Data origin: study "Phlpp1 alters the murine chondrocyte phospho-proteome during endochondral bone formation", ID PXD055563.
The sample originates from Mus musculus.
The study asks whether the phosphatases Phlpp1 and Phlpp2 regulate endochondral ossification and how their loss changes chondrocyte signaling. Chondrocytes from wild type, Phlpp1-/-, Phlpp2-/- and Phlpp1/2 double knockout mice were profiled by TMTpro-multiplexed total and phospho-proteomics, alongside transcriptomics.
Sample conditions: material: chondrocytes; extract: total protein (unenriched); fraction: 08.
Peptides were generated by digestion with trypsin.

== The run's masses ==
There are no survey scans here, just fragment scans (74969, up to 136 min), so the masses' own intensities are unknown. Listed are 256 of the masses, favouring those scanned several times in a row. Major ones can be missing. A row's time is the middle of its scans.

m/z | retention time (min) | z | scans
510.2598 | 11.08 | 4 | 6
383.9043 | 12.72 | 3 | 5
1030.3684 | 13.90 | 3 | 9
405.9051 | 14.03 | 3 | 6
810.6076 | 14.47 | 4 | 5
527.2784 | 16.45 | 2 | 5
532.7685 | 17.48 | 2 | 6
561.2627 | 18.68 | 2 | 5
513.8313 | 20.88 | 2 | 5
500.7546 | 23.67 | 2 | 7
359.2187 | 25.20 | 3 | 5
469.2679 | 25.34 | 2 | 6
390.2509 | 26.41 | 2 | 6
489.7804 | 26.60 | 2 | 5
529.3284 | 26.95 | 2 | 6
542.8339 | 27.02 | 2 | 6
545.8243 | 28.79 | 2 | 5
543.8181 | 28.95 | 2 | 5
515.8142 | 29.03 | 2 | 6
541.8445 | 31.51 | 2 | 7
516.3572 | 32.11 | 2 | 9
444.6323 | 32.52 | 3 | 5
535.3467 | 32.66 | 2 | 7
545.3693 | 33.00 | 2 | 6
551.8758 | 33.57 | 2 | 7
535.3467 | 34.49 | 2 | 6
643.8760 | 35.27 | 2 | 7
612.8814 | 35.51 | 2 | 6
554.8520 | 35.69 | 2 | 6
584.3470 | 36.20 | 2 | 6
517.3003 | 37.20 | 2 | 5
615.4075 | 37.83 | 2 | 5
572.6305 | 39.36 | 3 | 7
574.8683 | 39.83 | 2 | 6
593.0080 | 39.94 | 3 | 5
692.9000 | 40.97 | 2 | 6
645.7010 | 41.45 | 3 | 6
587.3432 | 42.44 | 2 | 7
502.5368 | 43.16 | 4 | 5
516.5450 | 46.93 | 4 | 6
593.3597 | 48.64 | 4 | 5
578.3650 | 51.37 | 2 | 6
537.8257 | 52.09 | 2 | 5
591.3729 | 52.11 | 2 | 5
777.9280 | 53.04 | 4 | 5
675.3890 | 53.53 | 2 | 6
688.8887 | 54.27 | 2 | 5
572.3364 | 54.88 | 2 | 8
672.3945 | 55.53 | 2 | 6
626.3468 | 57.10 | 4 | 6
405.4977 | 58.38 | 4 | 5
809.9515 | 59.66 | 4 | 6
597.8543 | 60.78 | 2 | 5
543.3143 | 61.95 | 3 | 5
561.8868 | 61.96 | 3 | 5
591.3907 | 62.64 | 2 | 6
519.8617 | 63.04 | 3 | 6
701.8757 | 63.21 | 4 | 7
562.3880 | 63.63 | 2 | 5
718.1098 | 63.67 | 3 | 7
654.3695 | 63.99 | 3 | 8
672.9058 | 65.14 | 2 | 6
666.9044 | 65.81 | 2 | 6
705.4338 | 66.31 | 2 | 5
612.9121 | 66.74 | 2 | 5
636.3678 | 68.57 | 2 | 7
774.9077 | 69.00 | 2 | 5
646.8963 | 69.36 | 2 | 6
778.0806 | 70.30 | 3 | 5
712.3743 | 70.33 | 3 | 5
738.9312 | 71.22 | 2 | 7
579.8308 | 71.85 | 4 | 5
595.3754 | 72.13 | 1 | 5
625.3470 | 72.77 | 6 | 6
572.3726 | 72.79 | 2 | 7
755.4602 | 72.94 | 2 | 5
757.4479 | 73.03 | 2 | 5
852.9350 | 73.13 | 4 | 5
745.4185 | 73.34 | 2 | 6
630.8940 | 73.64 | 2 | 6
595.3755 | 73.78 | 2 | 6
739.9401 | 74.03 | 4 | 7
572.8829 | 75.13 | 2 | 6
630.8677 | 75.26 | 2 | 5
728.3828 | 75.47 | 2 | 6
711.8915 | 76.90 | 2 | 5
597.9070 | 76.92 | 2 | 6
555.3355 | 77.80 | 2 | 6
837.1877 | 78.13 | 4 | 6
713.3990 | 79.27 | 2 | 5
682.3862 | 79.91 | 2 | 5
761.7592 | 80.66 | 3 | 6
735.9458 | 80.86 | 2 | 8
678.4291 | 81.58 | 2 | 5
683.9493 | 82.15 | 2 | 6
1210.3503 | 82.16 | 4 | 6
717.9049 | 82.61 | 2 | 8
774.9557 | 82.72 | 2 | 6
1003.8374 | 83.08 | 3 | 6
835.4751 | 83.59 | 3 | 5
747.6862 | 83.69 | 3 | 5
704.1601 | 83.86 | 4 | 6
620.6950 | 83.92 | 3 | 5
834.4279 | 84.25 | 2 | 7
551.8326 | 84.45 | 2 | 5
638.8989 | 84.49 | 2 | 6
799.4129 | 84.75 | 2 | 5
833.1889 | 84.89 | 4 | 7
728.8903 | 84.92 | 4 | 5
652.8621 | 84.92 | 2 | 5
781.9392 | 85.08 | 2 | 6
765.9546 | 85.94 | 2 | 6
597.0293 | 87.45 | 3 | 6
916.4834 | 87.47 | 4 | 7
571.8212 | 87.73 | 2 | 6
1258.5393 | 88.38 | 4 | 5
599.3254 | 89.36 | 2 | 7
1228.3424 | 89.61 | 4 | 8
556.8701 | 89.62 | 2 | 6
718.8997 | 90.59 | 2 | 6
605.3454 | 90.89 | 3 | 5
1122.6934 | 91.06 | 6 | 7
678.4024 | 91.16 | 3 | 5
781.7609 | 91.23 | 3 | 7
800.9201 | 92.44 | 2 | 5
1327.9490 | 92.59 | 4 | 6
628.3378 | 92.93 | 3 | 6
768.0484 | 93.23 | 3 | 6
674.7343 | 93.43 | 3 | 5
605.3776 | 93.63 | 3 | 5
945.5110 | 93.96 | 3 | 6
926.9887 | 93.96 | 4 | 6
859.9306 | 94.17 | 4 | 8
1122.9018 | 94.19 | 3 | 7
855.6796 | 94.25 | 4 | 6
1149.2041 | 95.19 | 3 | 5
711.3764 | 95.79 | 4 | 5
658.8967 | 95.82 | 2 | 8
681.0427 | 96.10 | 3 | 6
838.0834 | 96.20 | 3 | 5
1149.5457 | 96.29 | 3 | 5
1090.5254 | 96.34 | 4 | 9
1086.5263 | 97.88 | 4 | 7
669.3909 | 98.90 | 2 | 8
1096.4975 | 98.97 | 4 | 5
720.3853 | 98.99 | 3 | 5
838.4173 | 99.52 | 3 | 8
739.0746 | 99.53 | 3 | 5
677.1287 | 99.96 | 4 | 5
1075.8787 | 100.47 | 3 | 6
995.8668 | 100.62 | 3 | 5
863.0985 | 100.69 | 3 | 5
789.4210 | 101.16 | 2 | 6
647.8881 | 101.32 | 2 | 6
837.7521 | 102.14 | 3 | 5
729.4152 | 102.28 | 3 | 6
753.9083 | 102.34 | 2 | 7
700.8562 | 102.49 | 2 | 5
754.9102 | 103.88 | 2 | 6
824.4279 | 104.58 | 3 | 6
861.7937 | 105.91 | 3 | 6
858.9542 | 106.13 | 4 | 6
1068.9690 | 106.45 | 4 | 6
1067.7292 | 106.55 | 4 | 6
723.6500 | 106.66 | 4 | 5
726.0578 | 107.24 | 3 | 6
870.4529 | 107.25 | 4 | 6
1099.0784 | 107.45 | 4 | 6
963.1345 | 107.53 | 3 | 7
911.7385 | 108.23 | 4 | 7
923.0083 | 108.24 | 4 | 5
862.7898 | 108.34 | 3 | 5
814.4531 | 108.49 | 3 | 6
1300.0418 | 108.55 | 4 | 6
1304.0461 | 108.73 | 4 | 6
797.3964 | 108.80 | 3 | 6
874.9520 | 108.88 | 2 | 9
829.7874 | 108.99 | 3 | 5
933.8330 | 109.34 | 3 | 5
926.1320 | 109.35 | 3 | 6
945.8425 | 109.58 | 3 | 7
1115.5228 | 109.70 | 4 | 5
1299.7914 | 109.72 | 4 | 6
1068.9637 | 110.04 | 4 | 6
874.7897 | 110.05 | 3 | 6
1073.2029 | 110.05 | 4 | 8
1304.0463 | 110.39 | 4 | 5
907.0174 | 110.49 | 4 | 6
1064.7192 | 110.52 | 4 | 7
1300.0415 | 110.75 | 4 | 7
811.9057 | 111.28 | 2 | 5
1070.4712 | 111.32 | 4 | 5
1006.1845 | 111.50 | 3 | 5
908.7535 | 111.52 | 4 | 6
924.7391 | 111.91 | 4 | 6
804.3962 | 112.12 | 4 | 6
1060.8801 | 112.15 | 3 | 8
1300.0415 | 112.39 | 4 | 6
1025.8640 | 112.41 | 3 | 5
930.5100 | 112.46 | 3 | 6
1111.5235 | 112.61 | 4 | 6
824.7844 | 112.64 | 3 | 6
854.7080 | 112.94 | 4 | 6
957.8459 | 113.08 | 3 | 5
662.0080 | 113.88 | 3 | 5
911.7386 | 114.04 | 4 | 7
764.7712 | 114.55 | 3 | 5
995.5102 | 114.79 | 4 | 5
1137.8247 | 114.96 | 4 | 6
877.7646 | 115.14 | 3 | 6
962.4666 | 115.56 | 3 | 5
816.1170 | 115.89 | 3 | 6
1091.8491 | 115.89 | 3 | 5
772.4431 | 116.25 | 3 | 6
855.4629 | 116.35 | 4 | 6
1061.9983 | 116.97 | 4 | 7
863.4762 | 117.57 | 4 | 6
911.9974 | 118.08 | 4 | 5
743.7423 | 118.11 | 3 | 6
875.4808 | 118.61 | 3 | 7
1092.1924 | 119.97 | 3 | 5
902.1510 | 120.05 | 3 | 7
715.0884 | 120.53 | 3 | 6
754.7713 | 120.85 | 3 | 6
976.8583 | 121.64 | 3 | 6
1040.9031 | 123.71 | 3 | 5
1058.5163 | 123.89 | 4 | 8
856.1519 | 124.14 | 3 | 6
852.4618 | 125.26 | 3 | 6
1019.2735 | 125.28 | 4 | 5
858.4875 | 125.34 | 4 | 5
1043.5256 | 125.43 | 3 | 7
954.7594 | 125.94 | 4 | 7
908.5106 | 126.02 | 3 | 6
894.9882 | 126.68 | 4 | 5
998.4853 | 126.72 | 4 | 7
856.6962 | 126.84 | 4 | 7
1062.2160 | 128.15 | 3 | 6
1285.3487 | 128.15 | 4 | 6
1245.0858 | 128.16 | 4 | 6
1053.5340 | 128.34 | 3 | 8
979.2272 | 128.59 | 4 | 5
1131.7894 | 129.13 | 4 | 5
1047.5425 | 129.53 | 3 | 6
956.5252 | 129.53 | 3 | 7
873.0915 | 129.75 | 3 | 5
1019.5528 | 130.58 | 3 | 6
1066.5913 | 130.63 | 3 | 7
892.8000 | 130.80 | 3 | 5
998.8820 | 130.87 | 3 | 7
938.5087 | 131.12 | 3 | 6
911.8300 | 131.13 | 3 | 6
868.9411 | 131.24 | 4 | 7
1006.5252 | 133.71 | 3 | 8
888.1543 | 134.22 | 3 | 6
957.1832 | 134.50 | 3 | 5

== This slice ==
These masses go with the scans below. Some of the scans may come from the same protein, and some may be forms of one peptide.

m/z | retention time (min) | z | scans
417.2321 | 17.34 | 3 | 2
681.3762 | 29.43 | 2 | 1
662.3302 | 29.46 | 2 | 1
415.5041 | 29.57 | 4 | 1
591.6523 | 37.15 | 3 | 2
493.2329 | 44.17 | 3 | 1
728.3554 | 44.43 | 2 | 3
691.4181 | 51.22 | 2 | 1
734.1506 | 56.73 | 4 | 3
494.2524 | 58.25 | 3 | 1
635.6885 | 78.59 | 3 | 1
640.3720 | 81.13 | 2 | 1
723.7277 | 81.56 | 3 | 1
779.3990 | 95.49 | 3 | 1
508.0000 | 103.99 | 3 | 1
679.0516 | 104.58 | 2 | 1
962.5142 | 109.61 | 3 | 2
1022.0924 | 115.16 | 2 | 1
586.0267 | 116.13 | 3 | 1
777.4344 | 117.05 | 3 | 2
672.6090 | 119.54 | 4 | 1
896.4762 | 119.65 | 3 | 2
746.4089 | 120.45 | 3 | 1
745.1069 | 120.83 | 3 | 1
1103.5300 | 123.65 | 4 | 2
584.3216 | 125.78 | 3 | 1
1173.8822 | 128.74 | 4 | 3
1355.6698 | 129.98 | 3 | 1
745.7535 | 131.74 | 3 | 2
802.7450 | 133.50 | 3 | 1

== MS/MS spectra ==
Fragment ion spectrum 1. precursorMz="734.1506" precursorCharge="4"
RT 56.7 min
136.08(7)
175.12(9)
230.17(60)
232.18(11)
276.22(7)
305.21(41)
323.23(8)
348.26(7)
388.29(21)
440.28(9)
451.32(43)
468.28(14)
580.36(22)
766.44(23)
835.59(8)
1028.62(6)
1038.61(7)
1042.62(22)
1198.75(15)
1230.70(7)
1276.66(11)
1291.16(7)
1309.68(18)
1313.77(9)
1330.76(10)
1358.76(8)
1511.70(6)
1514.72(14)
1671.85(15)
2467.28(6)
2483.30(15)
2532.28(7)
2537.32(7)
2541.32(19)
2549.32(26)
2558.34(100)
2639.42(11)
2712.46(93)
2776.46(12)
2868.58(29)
Proposed peptide: [+304.2071]-YK[+304.2071]ENSQM[+15.9949]DDK[+304.2071]WEK[+304.2071]
Confidence: almost certain, 99%
Alternative assignments: none close
From: Vacuolar protein sorting-associated protein 35 (Vps35, Q9EQH3)
Peak identities:
136.08: imm. Y
305.21: intact tag
440.28: a(1)
451.32: y(1)
468.28: b(1)
580.36: y(2)
766.44: y(3)
1198.75: y(4)
1230.70: b(5)
1313.77: y(5)
1330.76: a(6)
1358.76: b(6)
1671.85: b(9)-CH4SO

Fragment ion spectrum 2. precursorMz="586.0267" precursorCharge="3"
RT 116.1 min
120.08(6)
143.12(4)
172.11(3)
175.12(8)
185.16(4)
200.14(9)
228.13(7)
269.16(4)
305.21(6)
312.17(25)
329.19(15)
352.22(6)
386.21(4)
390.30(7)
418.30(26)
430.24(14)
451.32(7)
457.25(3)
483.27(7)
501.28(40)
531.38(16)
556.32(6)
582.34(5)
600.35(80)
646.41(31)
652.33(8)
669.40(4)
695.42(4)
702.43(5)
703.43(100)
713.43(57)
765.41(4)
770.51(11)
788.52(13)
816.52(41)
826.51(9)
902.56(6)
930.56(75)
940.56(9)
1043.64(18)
Proposed peptide: [+304.2071]-LLN[+0.9840]GINIIVATPGR
Confidence: almost certain, 99%
Alternative assignments: none close
From: ATP-dependent RNA helicase DDX18 (Ddx18, Q8K363)
Peak identities:
175.12: y(1)
200.14: int IN-CO
228.13: int IN
305.21: intact tag
312.17: y(3)-NH3
329.19: y(3)
390.30: a(1)
418.30: b(1)
430.24: y(4)
483.27: y(5)-H2O
501.28: y(5)
531.38: b(2)
582.34: y(6)-H2O
600.35: y(6)
646.41: b(3)
695.42: y(7)-H2O
703.43: b(4)
713.43: y(7)
788.52: a(5)
816.52: b(5)
826.51: y(8)
902.56: a(6)
930.56: b(6)
940.56: y(9)
1043.64: b(7)

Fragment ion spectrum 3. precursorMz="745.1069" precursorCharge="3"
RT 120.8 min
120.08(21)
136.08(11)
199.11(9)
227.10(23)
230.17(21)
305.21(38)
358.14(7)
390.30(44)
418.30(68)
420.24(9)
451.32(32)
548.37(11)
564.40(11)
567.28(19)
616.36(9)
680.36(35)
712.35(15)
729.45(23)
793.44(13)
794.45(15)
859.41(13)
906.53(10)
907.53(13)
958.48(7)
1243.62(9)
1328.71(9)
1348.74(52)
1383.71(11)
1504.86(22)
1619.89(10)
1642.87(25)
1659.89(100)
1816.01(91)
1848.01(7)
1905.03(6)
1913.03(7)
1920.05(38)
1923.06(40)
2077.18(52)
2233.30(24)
Proposed peptide: no confident match

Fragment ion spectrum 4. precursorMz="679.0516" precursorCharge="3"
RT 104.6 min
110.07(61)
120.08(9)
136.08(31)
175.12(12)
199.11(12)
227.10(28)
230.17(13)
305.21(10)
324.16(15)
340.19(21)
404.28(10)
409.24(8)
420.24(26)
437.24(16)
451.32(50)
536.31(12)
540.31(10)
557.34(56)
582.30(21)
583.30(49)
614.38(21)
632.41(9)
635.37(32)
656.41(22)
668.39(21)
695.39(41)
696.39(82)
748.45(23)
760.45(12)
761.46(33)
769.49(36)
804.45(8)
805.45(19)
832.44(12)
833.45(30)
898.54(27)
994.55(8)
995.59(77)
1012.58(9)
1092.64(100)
Proposed peptide: [+304.2071]-TTQIYTYFVYK[+304.2071]
Confidence: almost certain, 98%
Alternative assignments: none close
From: Translocation protein SEC63 homolog (Sec63, Q8VHE0)
Peak identities:
120.08: imm. F
136.08: imm. Y
305.21: intact tag
451.32: y(1)
614.38: y(2)
635.37: b(3)
748.45: b(4)
994.55: b(6)-H2O

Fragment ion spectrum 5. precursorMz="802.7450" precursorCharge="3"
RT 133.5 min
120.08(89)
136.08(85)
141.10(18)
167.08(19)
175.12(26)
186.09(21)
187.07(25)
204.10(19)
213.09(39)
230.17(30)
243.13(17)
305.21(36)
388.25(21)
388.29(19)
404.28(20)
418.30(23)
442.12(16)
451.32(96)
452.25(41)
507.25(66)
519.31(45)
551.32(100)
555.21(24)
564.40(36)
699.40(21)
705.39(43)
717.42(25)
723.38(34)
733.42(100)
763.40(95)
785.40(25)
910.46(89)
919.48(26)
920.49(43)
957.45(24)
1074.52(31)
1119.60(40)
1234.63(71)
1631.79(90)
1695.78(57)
Proposed peptide: [+304.2071]-M[+15.9949]VPDFYVDSIADLLPALQG + a sodium ion in place of a proton (+21.982 Da) (site open)
Confidence: highly likely, 90%
Alternative assignments: none close
From: Glycerol-3-phosphate phosphatase (Pgp, Q8CHP8)
Peak identities:
120.08: imm. F
136.08: imm. Y
186.09: y(2)-H2O
187.07: y(2)-NH3
204.10: y(2)
213.09: int PD
305.21: intact tag
452.25: b(1)
551.32: b(2)
699.40: b(4)-CH4SO
763.40: b(4)
910.46: b(5)
919.48: y(9)
1119.60: y(11)
1234.63: y(12)
1631.79: b(12)-CH4SO
1695.78: b(12)

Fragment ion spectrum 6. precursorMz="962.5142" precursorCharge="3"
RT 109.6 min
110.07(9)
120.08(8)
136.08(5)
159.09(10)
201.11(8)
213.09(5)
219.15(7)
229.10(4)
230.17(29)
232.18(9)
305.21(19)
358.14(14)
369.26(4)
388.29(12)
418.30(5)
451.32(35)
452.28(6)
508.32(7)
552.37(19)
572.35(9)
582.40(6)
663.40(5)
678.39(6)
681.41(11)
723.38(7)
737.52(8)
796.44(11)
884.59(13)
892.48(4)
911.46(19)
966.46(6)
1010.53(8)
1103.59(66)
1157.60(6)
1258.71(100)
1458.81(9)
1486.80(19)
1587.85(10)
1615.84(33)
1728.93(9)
Proposed peptide: [+304.2071]-K[+304.2071]FMQDPMEIFVDDETK[+304.2071]
Confidence: almost certain, 99%
Alternative assignments: none close
From: Spliceosome RNA helicase Ddx39b (Ddx39b, Q9Z1N5)
Peak identities:
120.08: imm. F
201.11: int PM-CO
213.09: int DP
229.10: int PM
305.21: intact tag
358.14: int PME
369.26: b(1)²⁺
451.32: y(1)
508.32: b(3)²⁺
552.37: y(2)
572.35: b(4)²⁺
663.40: y(3)-H2O
678.39: b(6)²⁺
681.41: y(3)
737.52: b(1)
796.44: y(4)
884.59: b(2)
911.46: y(5)
1010.53: y(6)
1157.60: y(7)
1258.71: b(5)
1458.81: a(7)
1486.80: b(7)
1587.85: a(8)
1615.84: b(8)
1728.93: b(9)

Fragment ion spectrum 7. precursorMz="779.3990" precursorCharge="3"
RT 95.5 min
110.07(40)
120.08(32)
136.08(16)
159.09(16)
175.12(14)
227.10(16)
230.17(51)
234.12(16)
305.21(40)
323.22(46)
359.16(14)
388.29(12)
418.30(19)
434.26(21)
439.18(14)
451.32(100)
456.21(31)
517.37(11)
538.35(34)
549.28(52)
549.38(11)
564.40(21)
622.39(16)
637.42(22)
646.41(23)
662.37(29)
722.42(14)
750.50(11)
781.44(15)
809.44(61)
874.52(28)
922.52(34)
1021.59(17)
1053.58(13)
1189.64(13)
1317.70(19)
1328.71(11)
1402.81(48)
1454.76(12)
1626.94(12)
Proposed peptide: [+304.2071]-LVEVEWEQHLAQNPPEN
Confidence: almost certain, 99%
Alternative assignments: none close
From: Interferon-stimulated 20 kDa exonuclease-like 2 (Isg20l2, Q3U1G5)
Peak identities:
110.07: imm. H
159.09: imm. W
305.21: intact tag
359.16: y(3)
418.30: b(1)
439.18: y(4)-NH3
456.21: y(4)
517.37: b(2)
646.41: b(3)
874.52: b(5)
1189.64: b(7)
1317.70: b(8)
1454.76: b(9)

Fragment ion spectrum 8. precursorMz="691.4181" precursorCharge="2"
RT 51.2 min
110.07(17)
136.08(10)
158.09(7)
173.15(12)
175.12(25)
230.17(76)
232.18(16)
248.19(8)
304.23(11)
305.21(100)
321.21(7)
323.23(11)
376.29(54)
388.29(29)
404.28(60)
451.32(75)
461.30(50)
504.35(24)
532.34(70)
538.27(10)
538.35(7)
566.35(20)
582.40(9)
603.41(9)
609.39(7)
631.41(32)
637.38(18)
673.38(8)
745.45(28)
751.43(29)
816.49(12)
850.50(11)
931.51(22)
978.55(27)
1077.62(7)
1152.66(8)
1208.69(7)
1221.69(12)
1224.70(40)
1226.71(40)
Proposed peptide: [+304.2071]-VGAVNADK[+304.2071]
Confidence: almost certain, 99%
Alternative assignments: none close
From: Protein disulfide-isomerase A6 (Pdia6, Q922R8)
Peak identities:
305.21: intact tag
376.29: a(1)
404.28: b(1)
451.32: y(1)
461.30: b(2)
504.35: a(3)
532.34: b(3)
566.35: y(2)
603.41: a(4)
631.41: b(4)
637.38: y(3)
745.45: b(5)
751.43: y(4)
816.49: b(6)
850.50: y(5)
931.51: b(7)
978.55: y(7)

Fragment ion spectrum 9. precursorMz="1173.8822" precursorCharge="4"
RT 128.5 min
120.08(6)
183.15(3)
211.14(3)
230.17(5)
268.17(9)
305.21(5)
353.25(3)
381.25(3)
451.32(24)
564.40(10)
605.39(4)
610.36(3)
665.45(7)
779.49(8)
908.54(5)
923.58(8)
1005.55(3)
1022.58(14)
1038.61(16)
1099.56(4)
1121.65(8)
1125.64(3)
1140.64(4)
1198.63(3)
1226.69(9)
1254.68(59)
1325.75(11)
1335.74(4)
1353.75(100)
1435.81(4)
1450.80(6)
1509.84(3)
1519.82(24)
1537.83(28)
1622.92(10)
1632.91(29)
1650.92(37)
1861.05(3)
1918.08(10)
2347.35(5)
Proposed peptide: [+304.2071]-K[+304.2071]ADDSEVPSLPLGLTGAFEDTSFASLSNLVNENTLK[+304.2071]
Confidence: almost certain, 99%
Alternative assignments: none close
From: ATP-dependent RNA helicase DDX18 (Ddx18, Q8K363)
Peak identities:
120.08: imm. F
183.15: int LP-CO
211.14: int LP
268.17: int PLG
305.21: intact tag
381.25: y(4)-H2O²⁺
451.32: y(1)
564.40: y(2)
665.45: y(3)
779.49: y(4)
908.54: y(5)
923.58: b(3)
1005.55: y(6)-NH3
1022.58: y(6)
1038.61: b(4)
1121.65: y(7)
1125.64: b(5)
1226.69: a(6)
1254.68: b(6)
1325.75: a(7)
1335.74: b(7)-H2O
1353.75: b(7)
1435.81: y(10)
1450.80: b(8)
1509.84: a(9)
1519.82: b(9)-H2O
1537.83: b(9)
1622.92: a(10)
1632.91: b(10)-H2O
1650.92: b(10)
1861.05: b(12)
1918.08: b(13)

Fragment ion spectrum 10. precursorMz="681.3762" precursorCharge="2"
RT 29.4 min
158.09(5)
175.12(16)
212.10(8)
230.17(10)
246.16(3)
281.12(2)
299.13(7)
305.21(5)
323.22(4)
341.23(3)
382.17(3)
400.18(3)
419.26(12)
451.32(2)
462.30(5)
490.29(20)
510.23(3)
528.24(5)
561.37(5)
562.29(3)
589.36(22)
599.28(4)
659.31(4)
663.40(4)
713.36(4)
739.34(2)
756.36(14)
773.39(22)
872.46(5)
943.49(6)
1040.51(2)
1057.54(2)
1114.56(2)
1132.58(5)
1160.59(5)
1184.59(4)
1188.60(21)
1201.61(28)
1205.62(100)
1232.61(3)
Proposed peptide: [+304.2071]-NAVPNSTQAR
Confidence: almost certain, 99%
Alternative assignments: none close
From: Interferon-stimulated 20 kDa exonuclease-like 2 (Isg20l2, Q3U1G5)
Peak identities:
158.09: y(1)-NH3
175.12: y(1)
246.16: y(2)
281.12: int PNS-H2O
299.13: int PNS
305.21: intact tag
400.18: int PNST
419.26: b(1)
462.30: a(2)
490.29: b(2)
528.24: int PNSTQ
561.37: a(3)
562.29: y(5)
589.36: b(3)
599.28: int PNSTQA
659.31: y(6)-NH3
756.36: y(7)-NH3
773.39: y(7)
872.46: y(8)
943.49: y(9)

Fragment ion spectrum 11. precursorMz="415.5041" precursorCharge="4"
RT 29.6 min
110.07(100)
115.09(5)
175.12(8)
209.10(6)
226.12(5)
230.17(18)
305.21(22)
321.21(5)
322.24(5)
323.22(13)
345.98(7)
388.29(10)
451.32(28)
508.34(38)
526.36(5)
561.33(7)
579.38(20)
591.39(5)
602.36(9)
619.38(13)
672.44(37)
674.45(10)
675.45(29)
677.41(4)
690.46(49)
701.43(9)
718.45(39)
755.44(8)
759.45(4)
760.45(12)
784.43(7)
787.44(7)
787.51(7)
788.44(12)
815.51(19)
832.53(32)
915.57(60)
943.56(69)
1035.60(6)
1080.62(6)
Proposed peptide: [+304.2071]-RASVPQHAGK[+304.2071]
Confidence: almost certain, 99%
Alternative assignments: none close
From: Nucleolar and coiled-body phosphoprotein 1 (Nolc1, E9Q5C9)
Peak identities:
110.07: imm. H
209.10: int HA
226.12: int PQ
305.21: intact tag
451.32: y(1)
508.34: y(2)
579.38: y(3)
591.39: a(3)
602.36: b(3)-NH3
619.38: b(3)
690.46: a(4)
701.43: b(4)-NH3
718.45: b(4)
787.51: a(5)
815.51: b(5)
915.57: a(6)
943.56: b(6)
1080.62: b(7)

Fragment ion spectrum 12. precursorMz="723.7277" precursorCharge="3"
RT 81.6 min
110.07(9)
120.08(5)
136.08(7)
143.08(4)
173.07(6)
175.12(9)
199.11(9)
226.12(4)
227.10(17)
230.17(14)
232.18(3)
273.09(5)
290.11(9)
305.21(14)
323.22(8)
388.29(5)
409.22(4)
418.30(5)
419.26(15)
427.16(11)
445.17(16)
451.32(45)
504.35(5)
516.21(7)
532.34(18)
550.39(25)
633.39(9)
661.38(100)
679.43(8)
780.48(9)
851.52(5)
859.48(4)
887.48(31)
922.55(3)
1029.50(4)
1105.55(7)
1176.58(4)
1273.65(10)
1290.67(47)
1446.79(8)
Proposed peptide: [+304.2071]-NLEPEW[+31.9898]AAAATEVK[+304.2071]
Confidence: highly likely, 90%
Alternative assignments: none close
From: Protein disulfide-isomerase A6 (Pdia6, Q922R8)
Peak identities:
143.08: int AA
199.11: int EP-CO
227.10: int EP
290.11: int W[+31.9898]A
305.21: intact tag
419.26: b(1)
427.16: int PEW[+31.9898]-H2O
445.17: int PEW[+31.9898]
451.32: y(1)
504.35: a(2)
516.21: int PEW[+31.9898]A
532.34: b(2)
550.39: y(2)
633.39: a(3)
661.38: b(3)
679.43: y(3)
780.48: y(4)
851.52: y(5)
859.48: a(5)
887.48: b(5)
922.55: y(6)
1105.55: b(6)
1176.58: b(7)

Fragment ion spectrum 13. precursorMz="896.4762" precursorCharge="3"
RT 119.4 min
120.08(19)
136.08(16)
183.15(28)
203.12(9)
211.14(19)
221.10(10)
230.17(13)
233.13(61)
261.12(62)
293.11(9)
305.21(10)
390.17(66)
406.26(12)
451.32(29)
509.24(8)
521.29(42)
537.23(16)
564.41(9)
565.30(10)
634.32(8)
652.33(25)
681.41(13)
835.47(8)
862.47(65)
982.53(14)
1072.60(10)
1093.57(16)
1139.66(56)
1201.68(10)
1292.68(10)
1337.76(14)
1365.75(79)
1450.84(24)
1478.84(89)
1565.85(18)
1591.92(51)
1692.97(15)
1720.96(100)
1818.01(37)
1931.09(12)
Proposed peptide: [+304.2071]-TN[+0.9840]GK[+304.2071]EPELLEPIPYEFMA
Confidence: almost certain, 99%
Alternative assignments: none close
From: Large ribosomal subunit protein eL21 (Rpl21, O09167)
Peak identities:
120.08: imm. F
136.08: imm. Y
183.15: int PI-CO
211.14: int PI
221.10: y(2)
233.13: int PY-CO
261.12: int PY
293.11: int YE
305.21: intact tag
390.17: int PYE
406.26: b(1)
521.29: b(2)
537.23: int PYEF
1139.66: b(5)
1337.76: a(7)
1365.75: b(7)
1450.84: a(8)
1478.84: b(8)
1591.92: b(9)
1692.97: a(10)
1720.96: b(10)
1818.01: b(11)
1931.09: b(12)

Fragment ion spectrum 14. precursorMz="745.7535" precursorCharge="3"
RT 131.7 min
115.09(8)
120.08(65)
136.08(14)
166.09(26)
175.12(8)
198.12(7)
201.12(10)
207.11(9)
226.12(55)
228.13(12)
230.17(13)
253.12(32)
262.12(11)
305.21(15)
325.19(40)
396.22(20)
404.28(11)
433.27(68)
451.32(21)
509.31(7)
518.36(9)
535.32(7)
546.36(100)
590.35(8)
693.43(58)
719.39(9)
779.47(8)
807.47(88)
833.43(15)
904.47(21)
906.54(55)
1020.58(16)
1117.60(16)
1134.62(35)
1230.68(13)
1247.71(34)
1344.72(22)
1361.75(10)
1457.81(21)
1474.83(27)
Proposed peptide: [+304.2071]-QIFNVNNLNLPQVALSF
Confidence: almost certain, 99%
Alternative assignments: none close
From: ATP-dependent RNA helicase DDX18 (Ddx18, Q8K363)
Peak identities:
120.08: imm. F
166.09: y(1)
198.12: int PQ-CO
201.12: int LS
226.12: int PQ
228.13: int NL
253.12: y(2)
262.12: int FN
305.21: intact tag
325.19: int NLP
396.22: int PQVA
433.27: b(1)
509.31: int PQVAL
518.36: a(2)
546.36: b(2)
693.43: b(3)
779.47: a(4)
807.47: b(4)
906.54: b(5)
1020.58: b(6)
1117.60: b(7)-NH3
1134.62: b(7)
1230.68: b(8)-NH3
1247.71: b(8)
1344.72: b(9)-NH3
1361.75: b(9)
1457.81: b(10)-NH3
1474.83: b(10)

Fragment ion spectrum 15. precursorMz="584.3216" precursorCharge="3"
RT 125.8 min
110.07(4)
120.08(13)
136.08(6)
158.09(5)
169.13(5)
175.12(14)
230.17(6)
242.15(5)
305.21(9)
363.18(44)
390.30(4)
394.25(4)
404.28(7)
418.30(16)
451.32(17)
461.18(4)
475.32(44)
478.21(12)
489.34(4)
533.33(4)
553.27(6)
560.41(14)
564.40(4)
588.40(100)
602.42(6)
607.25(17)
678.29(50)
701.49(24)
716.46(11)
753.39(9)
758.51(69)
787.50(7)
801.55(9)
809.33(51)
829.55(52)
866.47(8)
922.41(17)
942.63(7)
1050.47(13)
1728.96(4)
Proposed peptide: [+304.2071]-LGLLGALMAEDGMR
Confidence: almost certain, 99%
Alternative assignments: none close
From: Sentrin-specific protease 3 (Senp3, Q9EP97)
Peak identities:
158.09: y(1)-NH3
175.12: y(1)
242.15: int LGA
305.21: intact tag
363.18: y(3)
390.30: a(1)
418.30: b(1)
461.18: y(4)-NH3
475.32: b(2)
478.21: y(4)
560.41: a(3)
588.40: b(3)
607.25: y(5)
678.29: y(6)
701.49: b(4)
758.51: b(5)
801.55: a(6)
809.33: y(7)
829.55: b(6)
922.41: y(8)
942.63: b(7)
1050.47: y(10)

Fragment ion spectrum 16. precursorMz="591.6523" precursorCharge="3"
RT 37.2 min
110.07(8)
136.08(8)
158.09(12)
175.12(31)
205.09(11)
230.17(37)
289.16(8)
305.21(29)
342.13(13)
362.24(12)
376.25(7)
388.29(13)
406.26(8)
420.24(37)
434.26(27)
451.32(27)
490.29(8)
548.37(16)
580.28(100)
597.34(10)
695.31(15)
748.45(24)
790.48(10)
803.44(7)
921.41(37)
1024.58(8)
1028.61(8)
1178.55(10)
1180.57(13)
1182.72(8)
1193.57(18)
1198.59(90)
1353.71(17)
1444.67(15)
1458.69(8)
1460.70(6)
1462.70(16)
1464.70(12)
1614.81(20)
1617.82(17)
Proposed peptide: [+304.2071]-N[+0.9840]K[+304.2071]PEDYQGGR
Confidence: almost certain, 99%
Alternative assignments: none close
From: Protein disulfide-isomerase A6 (Pdia6, Q922R8)
Peak identities:
136.08: imm. Y
158.09: y(1)-NH3
175.12: y(1)
289.16: y(3)
305.21: intact tag
342.13: int PED
420.24: b(1)
580.28: y(5)
597.34: b(5)²⁺
695.31: y(6)
921.41: y(8)
1353.71: y(9)

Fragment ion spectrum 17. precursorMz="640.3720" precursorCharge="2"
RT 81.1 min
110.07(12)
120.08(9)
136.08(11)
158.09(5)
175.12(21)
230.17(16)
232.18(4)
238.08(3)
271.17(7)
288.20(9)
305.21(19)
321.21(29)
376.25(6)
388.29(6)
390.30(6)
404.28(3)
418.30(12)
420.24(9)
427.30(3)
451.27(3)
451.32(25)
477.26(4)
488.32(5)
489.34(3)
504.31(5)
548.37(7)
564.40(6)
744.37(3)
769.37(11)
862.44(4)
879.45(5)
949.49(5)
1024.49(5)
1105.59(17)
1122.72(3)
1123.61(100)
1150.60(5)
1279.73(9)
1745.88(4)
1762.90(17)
Proposed peptide: [+304.2071]-IMNESILR
Confidence: almost certain, 99%
Alternative assignments: none close
From: Antiviral innate immune response receptor RIG-I (Rigi, Q6Q899)
Peak identities:
158.09: y(1)-NH3
175.12: y(1)
271.17: y(2)-NH3
288.20: y(2)
305.21: intact tag
390.30: a(1)
418.30: b(1)
488.32: y(4)
862.44: y(7)
879.45: b(5)
1279.73: p

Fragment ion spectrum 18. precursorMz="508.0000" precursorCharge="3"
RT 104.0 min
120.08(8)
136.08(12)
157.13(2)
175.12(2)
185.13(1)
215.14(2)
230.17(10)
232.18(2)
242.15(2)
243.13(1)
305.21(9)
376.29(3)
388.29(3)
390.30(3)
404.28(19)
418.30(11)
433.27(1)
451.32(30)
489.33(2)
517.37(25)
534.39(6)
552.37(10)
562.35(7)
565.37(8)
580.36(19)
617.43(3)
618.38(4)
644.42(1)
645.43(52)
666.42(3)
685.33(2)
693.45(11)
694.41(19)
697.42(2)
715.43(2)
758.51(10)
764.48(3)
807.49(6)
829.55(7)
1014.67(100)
Proposed peptide: [+304.2071]-VLQLALEK[+304.2071]
Confidence: almost certain, 99%
Alternative assignments: none close
From: Antiviral innate immune response receptor RIG-I (Rigi, Q6Q899)
Peak identities:
157.13: int LA-CO
185.13: int LA
215.14: int LE-CO
242.15: int LQ
243.13: int LE
305.21: intact tag
376.29: a(1)
404.28: b(1)
451.32: y(1)
517.37: b(2)
562.35: y(2)-H2O
580.36: y(2)
617.43: a(3)
645.43: b(3)
693.45: y(3)
758.51: b(4)
764.48: y(4)
829.55: b(5)

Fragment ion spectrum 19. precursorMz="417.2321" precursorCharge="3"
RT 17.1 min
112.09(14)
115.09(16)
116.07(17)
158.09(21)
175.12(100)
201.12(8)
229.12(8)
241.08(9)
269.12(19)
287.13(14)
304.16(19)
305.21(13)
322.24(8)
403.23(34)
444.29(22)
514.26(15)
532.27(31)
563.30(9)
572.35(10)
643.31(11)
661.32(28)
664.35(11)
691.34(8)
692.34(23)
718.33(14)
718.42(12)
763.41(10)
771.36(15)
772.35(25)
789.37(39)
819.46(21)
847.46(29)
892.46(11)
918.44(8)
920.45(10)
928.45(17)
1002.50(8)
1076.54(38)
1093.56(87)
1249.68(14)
Proposed peptide: [+304.2071]-RQEEVER
Confidence: almost certain, 98%
Alternative assignments: none close
From: Cell division cycle and apoptosis regulator protein 1 (Ccar1, Q8CH18)
Peak identities:
112.09: imm. R-NH3
158.09: y(1)-NH3
175.12: y(1)
201.12: int EV-CO
229.12: int EV
287.13: y(2)-NH3
304.16: y(2)
305.21: intact tag
403.23: y(3)
514.26: y(4)-H2O
532.27: y(4)
572.35: b(2)-NH3
643.31: y(5)-H2O
661.32: y(5)
718.42: b(3)
771.36: y(6)-H2O
772.35: y(6)-NH3
789.37: y(6)
819.46: a(4)
847.46: b(4)
1249.68: p

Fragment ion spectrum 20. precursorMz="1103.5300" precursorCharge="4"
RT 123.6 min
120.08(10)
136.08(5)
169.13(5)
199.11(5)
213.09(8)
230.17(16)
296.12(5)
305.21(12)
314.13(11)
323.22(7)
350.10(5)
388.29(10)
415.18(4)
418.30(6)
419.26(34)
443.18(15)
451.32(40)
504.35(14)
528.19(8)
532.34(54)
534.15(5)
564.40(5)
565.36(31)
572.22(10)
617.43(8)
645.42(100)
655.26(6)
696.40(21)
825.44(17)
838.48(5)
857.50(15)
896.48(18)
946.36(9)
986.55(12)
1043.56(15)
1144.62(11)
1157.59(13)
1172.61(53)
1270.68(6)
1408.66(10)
Proposed peptide: [+304.2071]-NILPDEGEPTDEETTGDISDSM[+15.9949]DFVLLNFAEMNK[+304.2071]
Confidence: highly likely, 90%
Alternative assignments: none close
From: Vacuolar protein sorting-associated protein 35 (Vps35, Q9EQH3)
Peak identities:
120.08: imm. F
199.11: int PT
213.09: int PD
296.12: int PTD-H2O
305.21: intact tag
314.13: int PTD
350.10: int DSM[+15.9949]
419.26: b(1)
443.18: int EPTD
451.32: y(1)
504.35: a(2)
528.19: int PDEGE
532.34: b(2)
565.36: y(2)
572.22: int PTDEE
617.43: a(3)
645.42: b(3)
696.40: y(3)
825.44: y(4)
857.50: b(5)
896.48: y(5)
986.55: b(6)
1144.62: a(8)
1157.59: y(7)
1172.61: b(8)
1270.68: y(8)

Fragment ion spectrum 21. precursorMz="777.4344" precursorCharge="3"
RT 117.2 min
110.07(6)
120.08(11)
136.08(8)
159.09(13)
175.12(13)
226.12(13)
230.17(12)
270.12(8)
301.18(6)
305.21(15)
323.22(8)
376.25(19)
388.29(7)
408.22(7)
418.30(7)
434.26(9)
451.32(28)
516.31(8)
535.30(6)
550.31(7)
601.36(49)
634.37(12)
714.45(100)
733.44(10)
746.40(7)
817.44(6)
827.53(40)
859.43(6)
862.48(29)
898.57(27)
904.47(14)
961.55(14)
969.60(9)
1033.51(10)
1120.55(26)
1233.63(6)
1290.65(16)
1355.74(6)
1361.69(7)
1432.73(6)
Proposed peptide: [+304.2071]-APGALLAAAGLSESATEIVER
Confidence: almost certain, 99%
Alternative assignments: none close
From: Vacuolar protein sorting-associated protein 51 homolog (Vps51, Q3UVL4)
Peak identities:
175.12: y(1)
226.12: int PGA
305.21: intact tag
376.25: b(1)
516.31: y(4)
601.36: b(4)
714.45: b(5)
746.40: y(6)
817.44: y(7)
827.53: b(6)
898.57: b(7)
904.47: y(8)
969.60: b(8)
1033.51: y(9)
1120.55: y(10)
1233.63: y(11)
1290.65: y(12)
1361.69: y(13)
1432.73: y(14)

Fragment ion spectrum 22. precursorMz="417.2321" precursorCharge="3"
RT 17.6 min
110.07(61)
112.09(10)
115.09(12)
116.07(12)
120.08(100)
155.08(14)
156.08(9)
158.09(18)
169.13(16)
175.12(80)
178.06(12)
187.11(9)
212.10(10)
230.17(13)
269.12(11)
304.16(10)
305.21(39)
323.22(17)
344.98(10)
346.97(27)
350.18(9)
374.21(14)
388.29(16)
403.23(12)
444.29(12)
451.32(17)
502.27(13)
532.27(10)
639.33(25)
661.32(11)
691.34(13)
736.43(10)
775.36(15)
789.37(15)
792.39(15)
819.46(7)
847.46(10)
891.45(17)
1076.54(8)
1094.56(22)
The same precursor as scan 19. The peaks in common include that scan's b(4), y(1), y(2), y(3), y(4), y(5) and y(6).
Proposed peptide: [+304.2071]-RQEEVER
Confidence: more likely than not, 80%
Alternative assignments: [+304.2071]-RQEELDR, less likely, 20%
From: Cell division cycle and apoptosis regulator protein 1 (Ccar1, Q8CH18), if the peptide is right
Peak identities (best match):
112.09: imm. R-NH3
158.09: y(1)-NH3
175.12: y(1)
304.16: y(2)
305.21: intact tag
403.23: y(3)
532.27: y(4)
661.32: y(5)
789.37: y(6)
819.46: a(4)
847.46: b(4)

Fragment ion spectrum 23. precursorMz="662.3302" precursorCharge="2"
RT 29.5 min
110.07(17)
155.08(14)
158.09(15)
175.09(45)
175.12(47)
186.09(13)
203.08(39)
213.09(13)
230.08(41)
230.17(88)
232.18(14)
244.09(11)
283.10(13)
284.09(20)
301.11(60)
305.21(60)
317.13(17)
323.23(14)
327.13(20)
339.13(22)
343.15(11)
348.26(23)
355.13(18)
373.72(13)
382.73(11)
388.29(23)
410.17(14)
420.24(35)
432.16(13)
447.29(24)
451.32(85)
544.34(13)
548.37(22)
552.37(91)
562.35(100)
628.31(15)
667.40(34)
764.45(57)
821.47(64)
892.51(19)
Proposed peptide: MANDAGPDTK[+304.2071]
Confidence: almost certain, 99%
Alternative assignments: none close
From: ATP-dependent RNA helicase DDX18 (Ddx18, Q8K363)
Peak identities:
175.09: a(2)
203.08: b(2)
244.09: int DAG
301.11: int AND
305.21: intact tag
317.13: b(3)
432.16: b(4)
451.32: y(1)
552.37: y(2)
667.40: y(3)
764.45: y(4)
821.47: y(5)
892.51: y(6)

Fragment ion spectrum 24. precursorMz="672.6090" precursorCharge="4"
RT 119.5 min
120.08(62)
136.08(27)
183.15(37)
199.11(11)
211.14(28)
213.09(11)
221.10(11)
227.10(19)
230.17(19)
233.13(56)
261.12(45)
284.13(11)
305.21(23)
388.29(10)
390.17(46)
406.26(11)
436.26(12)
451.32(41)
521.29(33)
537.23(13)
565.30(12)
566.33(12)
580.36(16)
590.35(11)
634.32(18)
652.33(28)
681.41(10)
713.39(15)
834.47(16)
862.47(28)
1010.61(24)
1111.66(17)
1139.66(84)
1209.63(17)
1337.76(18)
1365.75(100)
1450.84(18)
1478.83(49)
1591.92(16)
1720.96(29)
The same neutral mass as scan 13, in a different charge state and at about the same time. Recurring here: scan 13's b(1), b(2), b(5), b(7), b(8), b(9), b(10) and y(2).
Proposed peptide: [+304.2071]-TN[+0.9840]GK[+304.2071]EPELLEPIPYEFMA
Confidence: almost certain, 99%
Alternative assignments: none close
From: Large ribosomal subunit protein eL21 (Rpl21, O09167)
Peak identities:
120.08: imm. F
136.08: imm. Y
183.15: int PI-CO
199.11: int EP-CO
211.14: int PI
221.10: y(2)
227.10: int EP
233.13: int PY-CO
261.12: int PY
305.21: intact tag
390.17: int PYE
406.26: b(1)
521.29: b(2)
537.23: int PYEF
1010.61: b(4)
1111.66: a(5)
1139.66: b(5)
1337.76: a(7)
1365.75: b(7)
1450.84: a(8)
1478.83: b(8)
1591.92: b(9)
1720.96: b(10)

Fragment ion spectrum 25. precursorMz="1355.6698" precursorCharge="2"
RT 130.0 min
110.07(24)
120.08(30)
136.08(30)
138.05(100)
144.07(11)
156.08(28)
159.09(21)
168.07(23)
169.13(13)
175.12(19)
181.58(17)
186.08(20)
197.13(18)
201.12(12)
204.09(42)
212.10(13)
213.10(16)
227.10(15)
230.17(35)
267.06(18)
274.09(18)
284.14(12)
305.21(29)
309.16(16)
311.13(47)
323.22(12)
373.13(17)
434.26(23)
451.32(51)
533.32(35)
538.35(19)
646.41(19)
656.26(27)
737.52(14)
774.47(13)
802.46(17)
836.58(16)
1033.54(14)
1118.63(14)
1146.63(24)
Proposed peptide: [+304.2071]-EVIQSDGLWLVEFYAPWC[+57.0215]GH
Confidence: almost certain, 99%
Alternative assignments: none close
From: Protein disulfide-isomerase A6 (Pdia6, Q922R8)
Peak identities:
110.07: imm. H
120.08: imm. F
136.08: imm. Y
156.08: y(1)
159.09: imm. W
213.10: y(2)
305.21: intact tag
373.13: y(3)
434.26: b(1)
533.32: b(2)
646.41: b(3)
656.26: y(5)
774.47: b(4)
1033.54: b(7)
1118.63: a(8)
1146.63: b(8)

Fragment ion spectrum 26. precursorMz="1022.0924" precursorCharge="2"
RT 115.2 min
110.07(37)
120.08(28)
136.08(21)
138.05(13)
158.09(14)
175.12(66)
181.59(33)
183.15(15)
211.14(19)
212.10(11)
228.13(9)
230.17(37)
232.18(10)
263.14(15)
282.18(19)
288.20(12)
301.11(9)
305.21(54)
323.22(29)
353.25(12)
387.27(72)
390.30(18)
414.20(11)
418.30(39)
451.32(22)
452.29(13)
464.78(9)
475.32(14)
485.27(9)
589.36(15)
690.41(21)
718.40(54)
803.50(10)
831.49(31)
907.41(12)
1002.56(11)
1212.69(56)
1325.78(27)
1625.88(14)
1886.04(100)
Proposed peptide: [+304.2071]-LGNELPLAVASTADLVR
Confidence: almost certain, 99%
Alternative assignments: none close
From: Ribosomal biogenesis protein LAS1L (Las1l, A2BE28)
Peak identities:
158.09: y(1)-NH3
175.12: y(1)
183.15: int LP-CO
211.14: int LP
282.18: int PLA
301.11: int GNE
305.21: intact tag
387.27: y(3)
390.30: a(1)
414.20: int GNEL
418.30: b(1)
452.29: int PLAVA
475.32: b(2)
485.27: y(4)-NH3
589.36: b(3)
690.41: a(4)
718.40: b(4)
803.50: a(5)
831.49: b(5)
1002.56: y(10)
1212.69: y(12)
1325.78: y(13)
1625.88: y(16)

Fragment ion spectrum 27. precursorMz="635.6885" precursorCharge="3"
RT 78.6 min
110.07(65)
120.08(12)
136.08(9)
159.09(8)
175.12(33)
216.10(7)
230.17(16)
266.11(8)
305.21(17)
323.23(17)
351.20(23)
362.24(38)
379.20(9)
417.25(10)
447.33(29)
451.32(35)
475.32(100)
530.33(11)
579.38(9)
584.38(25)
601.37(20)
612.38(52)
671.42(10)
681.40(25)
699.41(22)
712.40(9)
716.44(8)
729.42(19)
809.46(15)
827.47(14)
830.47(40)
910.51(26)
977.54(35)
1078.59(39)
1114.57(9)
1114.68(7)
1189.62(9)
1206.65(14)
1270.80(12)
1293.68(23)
Proposed peptide: [+304.2071]-GLHSQTFTQALLER
Confidence: almost certain, 99%
Alternative assignments: none close
From: Ribosomal biogenesis protein LAS1L (Las1l, A2BE28)
Peak identities:
110.07: imm. H
120.08: imm. F
175.12: y(1)
216.10: int SQ
305.21: intact tag
362.24: b(1)
417.25: y(3)
447.33: a(2)
475.32: b(2)
530.33: y(4)
584.38: a(3)
601.37: y(5)
612.38: b(3)
671.42: a(4)
681.40: b(4)-H2O
699.41: b(4)
712.40: y(6)-NH3
729.42: y(6)
809.46: b(5)-H2O
827.47: b(5)
830.47: y(7)
910.51: b(6)-H2O
977.54: y(8)
1078.59: y(9)
1189.62: y(10)-NH3
1206.65: y(10)
1293.68: y(11)

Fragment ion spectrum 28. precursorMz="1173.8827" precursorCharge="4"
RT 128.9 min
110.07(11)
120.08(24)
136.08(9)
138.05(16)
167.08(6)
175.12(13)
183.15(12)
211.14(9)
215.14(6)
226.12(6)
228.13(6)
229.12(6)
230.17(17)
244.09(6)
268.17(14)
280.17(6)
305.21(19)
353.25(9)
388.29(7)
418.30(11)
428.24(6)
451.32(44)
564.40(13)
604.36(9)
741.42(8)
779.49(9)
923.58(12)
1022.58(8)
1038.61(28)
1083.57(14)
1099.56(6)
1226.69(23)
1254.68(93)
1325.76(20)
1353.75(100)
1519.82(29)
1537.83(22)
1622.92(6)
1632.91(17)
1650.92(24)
Same precursor as scan 9 and at about the same time. Shared peaks include that scan's b(6), b(7), b(9), b(10), y(1), y(2), y(4) and y(6).
Proposed peptide: [+304.2071]-K[+304.2071]ADDSEVPSLPLGLTGAFEDTSFASLSNLVNENTLK[+304.2071]
Confidence: highly likely, 90%
Alternative assignments: none close
From: ATP-dependent RNA helicase DDX18 (Ddx18, Q8K363)
Peak identities:
120.08: imm. F
183.15: int LP-CO
211.14: int LP
215.14: int LT
228.13: int NL
229.12: int EV
244.09: int NE
268.17: int PLG
305.21: intact tag
451.32: y(1)
564.40: y(2)
779.49: y(4)
923.58: b(3)
1022.58: y(6)
1038.61: b(4)
1226.69: a(6)
1254.68: b(6)
1325.76: a(7)
1353.75: b(7)
1519.82: b(9)-H2O
1537.83: b(9)
1622.92: a(10)
1632.91: b(10)-H2O
1650.92: b(10)

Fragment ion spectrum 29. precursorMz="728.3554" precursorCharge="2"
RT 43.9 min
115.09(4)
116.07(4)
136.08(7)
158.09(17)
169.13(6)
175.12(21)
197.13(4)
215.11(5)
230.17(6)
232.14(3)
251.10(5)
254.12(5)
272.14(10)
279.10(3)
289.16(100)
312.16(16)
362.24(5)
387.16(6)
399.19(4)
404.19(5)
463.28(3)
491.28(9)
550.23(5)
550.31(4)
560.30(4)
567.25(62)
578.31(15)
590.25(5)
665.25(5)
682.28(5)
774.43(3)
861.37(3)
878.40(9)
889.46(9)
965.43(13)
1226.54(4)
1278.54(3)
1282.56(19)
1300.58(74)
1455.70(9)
Proposed peptide: [+304.2071]-GESPVDYDGGR
Confidence: almost certain, 99%
Alternative assignments: none close
From: Protein disulfide-isomerase A6 (Pdia6, Q922R8)
Peak identities:
136.08: imm. Y
158.09: y(1)-NH3
169.13: int PV-CO
175.12: y(1)
197.13: int PV
215.11: y(2)-NH3
232.14: y(2)
251.10: int DY-CO
272.14: y(3)-NH3
279.10: int DY
289.16: y(3)
312.16: int PVD
362.24: b(1)
387.16: y(4)-NH3
399.19: int SPVD
404.19: y(4)
463.28: a(2)
491.28: b(2)
550.23: y(5)-NH3
550.31: a(3)
560.30: b(3)-H2O
567.25: y(5)
578.31: b(3)
590.25: int PVDYD
665.25: y(6)-NH3
682.28: y(6)
774.43: b(5)
861.37: y(8)-NH3
878.40: y(8)
889.46: b(6)
965.43: y(9)
1455.70: p

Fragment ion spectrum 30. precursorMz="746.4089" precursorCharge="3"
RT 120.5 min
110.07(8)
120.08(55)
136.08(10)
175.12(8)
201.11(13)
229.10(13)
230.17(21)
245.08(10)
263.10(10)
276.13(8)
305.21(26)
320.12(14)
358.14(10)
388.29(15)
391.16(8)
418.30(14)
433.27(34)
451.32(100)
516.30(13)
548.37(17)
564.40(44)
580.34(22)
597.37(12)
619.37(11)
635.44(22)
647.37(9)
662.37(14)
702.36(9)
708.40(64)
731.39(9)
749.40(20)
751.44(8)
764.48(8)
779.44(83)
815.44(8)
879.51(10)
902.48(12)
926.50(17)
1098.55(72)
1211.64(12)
Proposed peptide: [+304.2071]-QFQAFGDLFDEAIK[+304.2071]
Confidence: almost certain, 99%
Alternative assignments: none close
From: Trafficking protein particle complex subunit 11 (Trappc11, B2RXC1)
Peak identities:
120.08: imm. F
245.08: int DE
263.10: int FD
276.13: int FQ
305.21: intact tag
320.12: int FGD
391.16: int AFGD
433.27: b(1)
451.32: y(1)
564.40: y(2)
580.34: b(2)
635.44: y(3)
708.40: b(3)
751.44: a(4)
764.48: y(4)
779.44: b(4)
879.51: y(5)
926.50: b(5)
1098.55: b(7)
1211.64: b(8)
Further peaks fit a co-eluting peptide: [+304.2071]-IEDSINEDLSLADLMPR [z=3] - y(1) 175.12, y(4) 516.30, b(3) 662.37, y(6) 702.36, b(4) 749.40, y(7) 815.44, y(8) 902.48

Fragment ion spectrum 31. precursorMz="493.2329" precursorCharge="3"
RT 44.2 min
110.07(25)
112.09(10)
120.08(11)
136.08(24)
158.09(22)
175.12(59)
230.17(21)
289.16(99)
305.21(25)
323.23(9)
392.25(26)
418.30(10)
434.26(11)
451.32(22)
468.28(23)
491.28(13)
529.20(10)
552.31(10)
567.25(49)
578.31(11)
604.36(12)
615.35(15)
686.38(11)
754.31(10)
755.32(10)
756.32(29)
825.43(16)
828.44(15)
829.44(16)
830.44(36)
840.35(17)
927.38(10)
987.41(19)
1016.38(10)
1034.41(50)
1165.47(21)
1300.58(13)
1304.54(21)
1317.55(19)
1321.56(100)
Relative to scan 29, this peptide measures about 21.98 Da heavier. The peaks in common include that scan's b(2), b(3), y(1), y(3) and y(5). Moved by the same mass: that scan's y(9) to 987.41.
Proposed peptide: [+304.2071]-GESPVDYDGGR plus a sodium ion in place of a proton (+21.982 Da), site not determined
Confidence: highly likely, 90%
Alternative assignments: none close
From: Protein disulfide-isomerase A6 (Pdia6, Q922R8)
Peak identities:
112.09: imm. R-NH3
136.08: imm. Y
158.09: y(1)-NH3
175.12: y(1)
289.16: y(3)
305.21: intact tag
491.28: b(2)
567.25: y(5)
578.31: b(3)
987.41: y(9)

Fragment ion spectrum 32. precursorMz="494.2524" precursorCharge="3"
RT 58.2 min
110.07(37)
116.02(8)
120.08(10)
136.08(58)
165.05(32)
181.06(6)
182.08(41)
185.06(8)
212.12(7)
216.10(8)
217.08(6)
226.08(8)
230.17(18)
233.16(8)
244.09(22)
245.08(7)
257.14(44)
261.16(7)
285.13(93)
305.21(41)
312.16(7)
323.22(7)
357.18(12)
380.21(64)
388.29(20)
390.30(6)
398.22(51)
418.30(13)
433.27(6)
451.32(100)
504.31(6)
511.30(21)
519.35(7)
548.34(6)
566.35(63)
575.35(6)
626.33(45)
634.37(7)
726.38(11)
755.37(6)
Proposed peptide: HFILDEC[+57.0215]DK[+304.2071]
Confidence: almost certain, 99%
Alternative assignments: none close
From: Spliceosome RNA helicase Ddx39b (Ddx39b, Q9Z1N5)
Peak identities:
110.07: imm. H
120.08: imm. F
217.08: int DE-CO
233.16: int FI-CO
245.08: int DE
257.14: a(2)
261.16: int FI
285.13: b(2)
305.21: intact tag
380.21: b(3)-H2O
398.22: b(3)
451.32: y(1)
511.30: b(4)
548.34: y(2)-H2O
566.35: y(2)
626.33: b(5)
726.38: y(3)
755.37: b(6)

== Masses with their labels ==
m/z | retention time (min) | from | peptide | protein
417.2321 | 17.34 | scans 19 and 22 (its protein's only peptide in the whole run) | [+304.2071]-RQEEVER | Ccar1 (rests on one peptide)
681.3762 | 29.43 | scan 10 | [+304.2071]-NAVPNSTQAR | Isg20l2
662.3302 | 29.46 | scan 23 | MANDAGPDTK[+304.2071] | Ddx18
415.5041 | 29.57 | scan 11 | [+304.2071]-RASVPQHAGK[+304.2071] | Nolc1
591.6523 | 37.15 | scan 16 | [+304.2071]-N[+0.9840]K[+304.2071]PEDYQGGR | Pdia6
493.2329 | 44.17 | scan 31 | [+304.2071]-GESPVDYDGGR and a sodium ion in place of a proton (+21.982 Da), position not fixed by the fragments | Pdia6
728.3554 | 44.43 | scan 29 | [+304.2071]-GESPVDYDGGR | Pdia6
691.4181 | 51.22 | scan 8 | [+304.2071]-VGAVNADK[+304.2071] | Pdia6
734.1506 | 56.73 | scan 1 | [+304.2071]-YK[+304.2071]ENSQM[+15.9949]DDK[+304.2071]WEK[+304.2071] | Vps35
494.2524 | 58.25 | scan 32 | HFILDEC[+57.0215]DK[+304.2071] | Ddx39b
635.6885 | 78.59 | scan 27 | [+304.2071]-GLHSQTFTQALLER | Las1l
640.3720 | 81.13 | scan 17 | [+304.2071]-IMNESILR | Rigi
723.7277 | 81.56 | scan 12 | [+304.2071]-NLEPEW[+31.9898]AAAATEVK[+304.2071] | Pdia6
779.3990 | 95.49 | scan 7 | [+304.2071]-LVEVEWEQHLAQNPPEN | Isg20l2
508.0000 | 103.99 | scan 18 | [+304.2071]-VLQLALEK[+304.2071] | Rigi
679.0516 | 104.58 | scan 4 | [+304.2071]-TTQIYTYFVYK[+304.2071] | Sec63
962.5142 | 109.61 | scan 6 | [+304.2071]-K[+304.2071]FMQDPMEIFVDDETK[+304.2071] | Ddx39b
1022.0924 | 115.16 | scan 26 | [+304.2071]-LGNELPLAVASTADLVR | Las1l
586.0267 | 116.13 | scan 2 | [+304.2071]-LLN[+0.9840]GINIIVATPGR | Ddx18
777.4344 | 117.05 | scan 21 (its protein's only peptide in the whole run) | [+304.2071]-APGALLAAAGLSESATEIVER | Vps51 (rests on one peptide)
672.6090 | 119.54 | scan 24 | [+304.2071]-TN[+0.9840]GK[+304.2071]EPELLEPIPYEFMA | Rpl21
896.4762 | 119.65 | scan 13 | [+304.2071]-TN[+0.9840]GK[+304.2071]EPELLEPIPYEFMA | Rpl21
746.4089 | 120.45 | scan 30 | [+304.2071]-QFQAFGDLFDEAIK[+304.2071] | Trappc11
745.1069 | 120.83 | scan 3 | not assigned | -
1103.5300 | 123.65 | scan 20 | [+304.2071]-NILPDEGEPTDEETTGDISDSM[+15.9949]DFVLLNFAEMNK[+304.2071] | Vps35
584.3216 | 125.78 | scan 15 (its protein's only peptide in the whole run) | [+304.2071]-LGLLGALMAEDGMR | Senp3 (rests on one peptide)
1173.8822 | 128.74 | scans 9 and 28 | [+304.2071]-K[+304.2071]ADDSEVPSLPLGLTGAFEDTSFASLSNLVNENTLK[+304.2071] | Ddx18
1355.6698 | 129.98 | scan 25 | [+304.2071]-EVIQSDGLWLVEFYAPWC[+57.0215]GH | Pdia6
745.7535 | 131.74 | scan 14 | [+304.2071]-QIFNVNNLNLPQVALSF | Ddx18
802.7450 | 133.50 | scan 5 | [+304.2071]-M[+15.9949]VPDFYVDSIADLLPALQG with a sodium ion in place of a proton (+21.982 Da) (unlocalised) | Pgp

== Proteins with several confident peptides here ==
- Scans 1 and 20: 2 peptides of Vacuolar protein sorting-associated protein 35 (Vps35, Q9EQH3). These scans cover residues 159-192 and 543-555 of its 796 residues.
- Scans 2, 9, 14, 23 and 28: 4 peptides of ATP-dependent RNA helicase DDX18 (Ddx18, Q8K363). These scans cover residues 118-127, 147-182, 288-301 and 587-603 of its 660 residues.
- Scans 6 and 32: 2 peptides of Spliceosome RNA helicase Ddx39b (Ddx39b, Q9Z1N5). These scans cover residues 192-200 and 241-256 of its 428 residues.
- Scans 7 and 10: 2 peptides of Interferon-stimulated 20 kDa exonuclease-like 2 (Isg20l2, Q3U1G5). These scans cover residues 169-178 and 352-368 of its 368 residues.
- Scans 8, 12, 16, 25, 29 and 31: 5 peptides of Protein disulfide-isomerase A6 (Pdia6, Q922R8). These scans cover residues 38-57, 78-85, 109-118, 195-208 and 246-256 of its 440 residues.
- Scans 17 and 18: 2 peptides of Antiviral innate immune response receptor RIG-I (Rigi, Q6Q899). These scans cover residues 170-177 and 761-768 of its 926 residues.
- Scans 26 and 27: 2 peptides of Ribosomal biogenesis protein LAS1L (Las1l, A2BE28). These scans cover residues 65-81 and 372-385 of its 776 residues.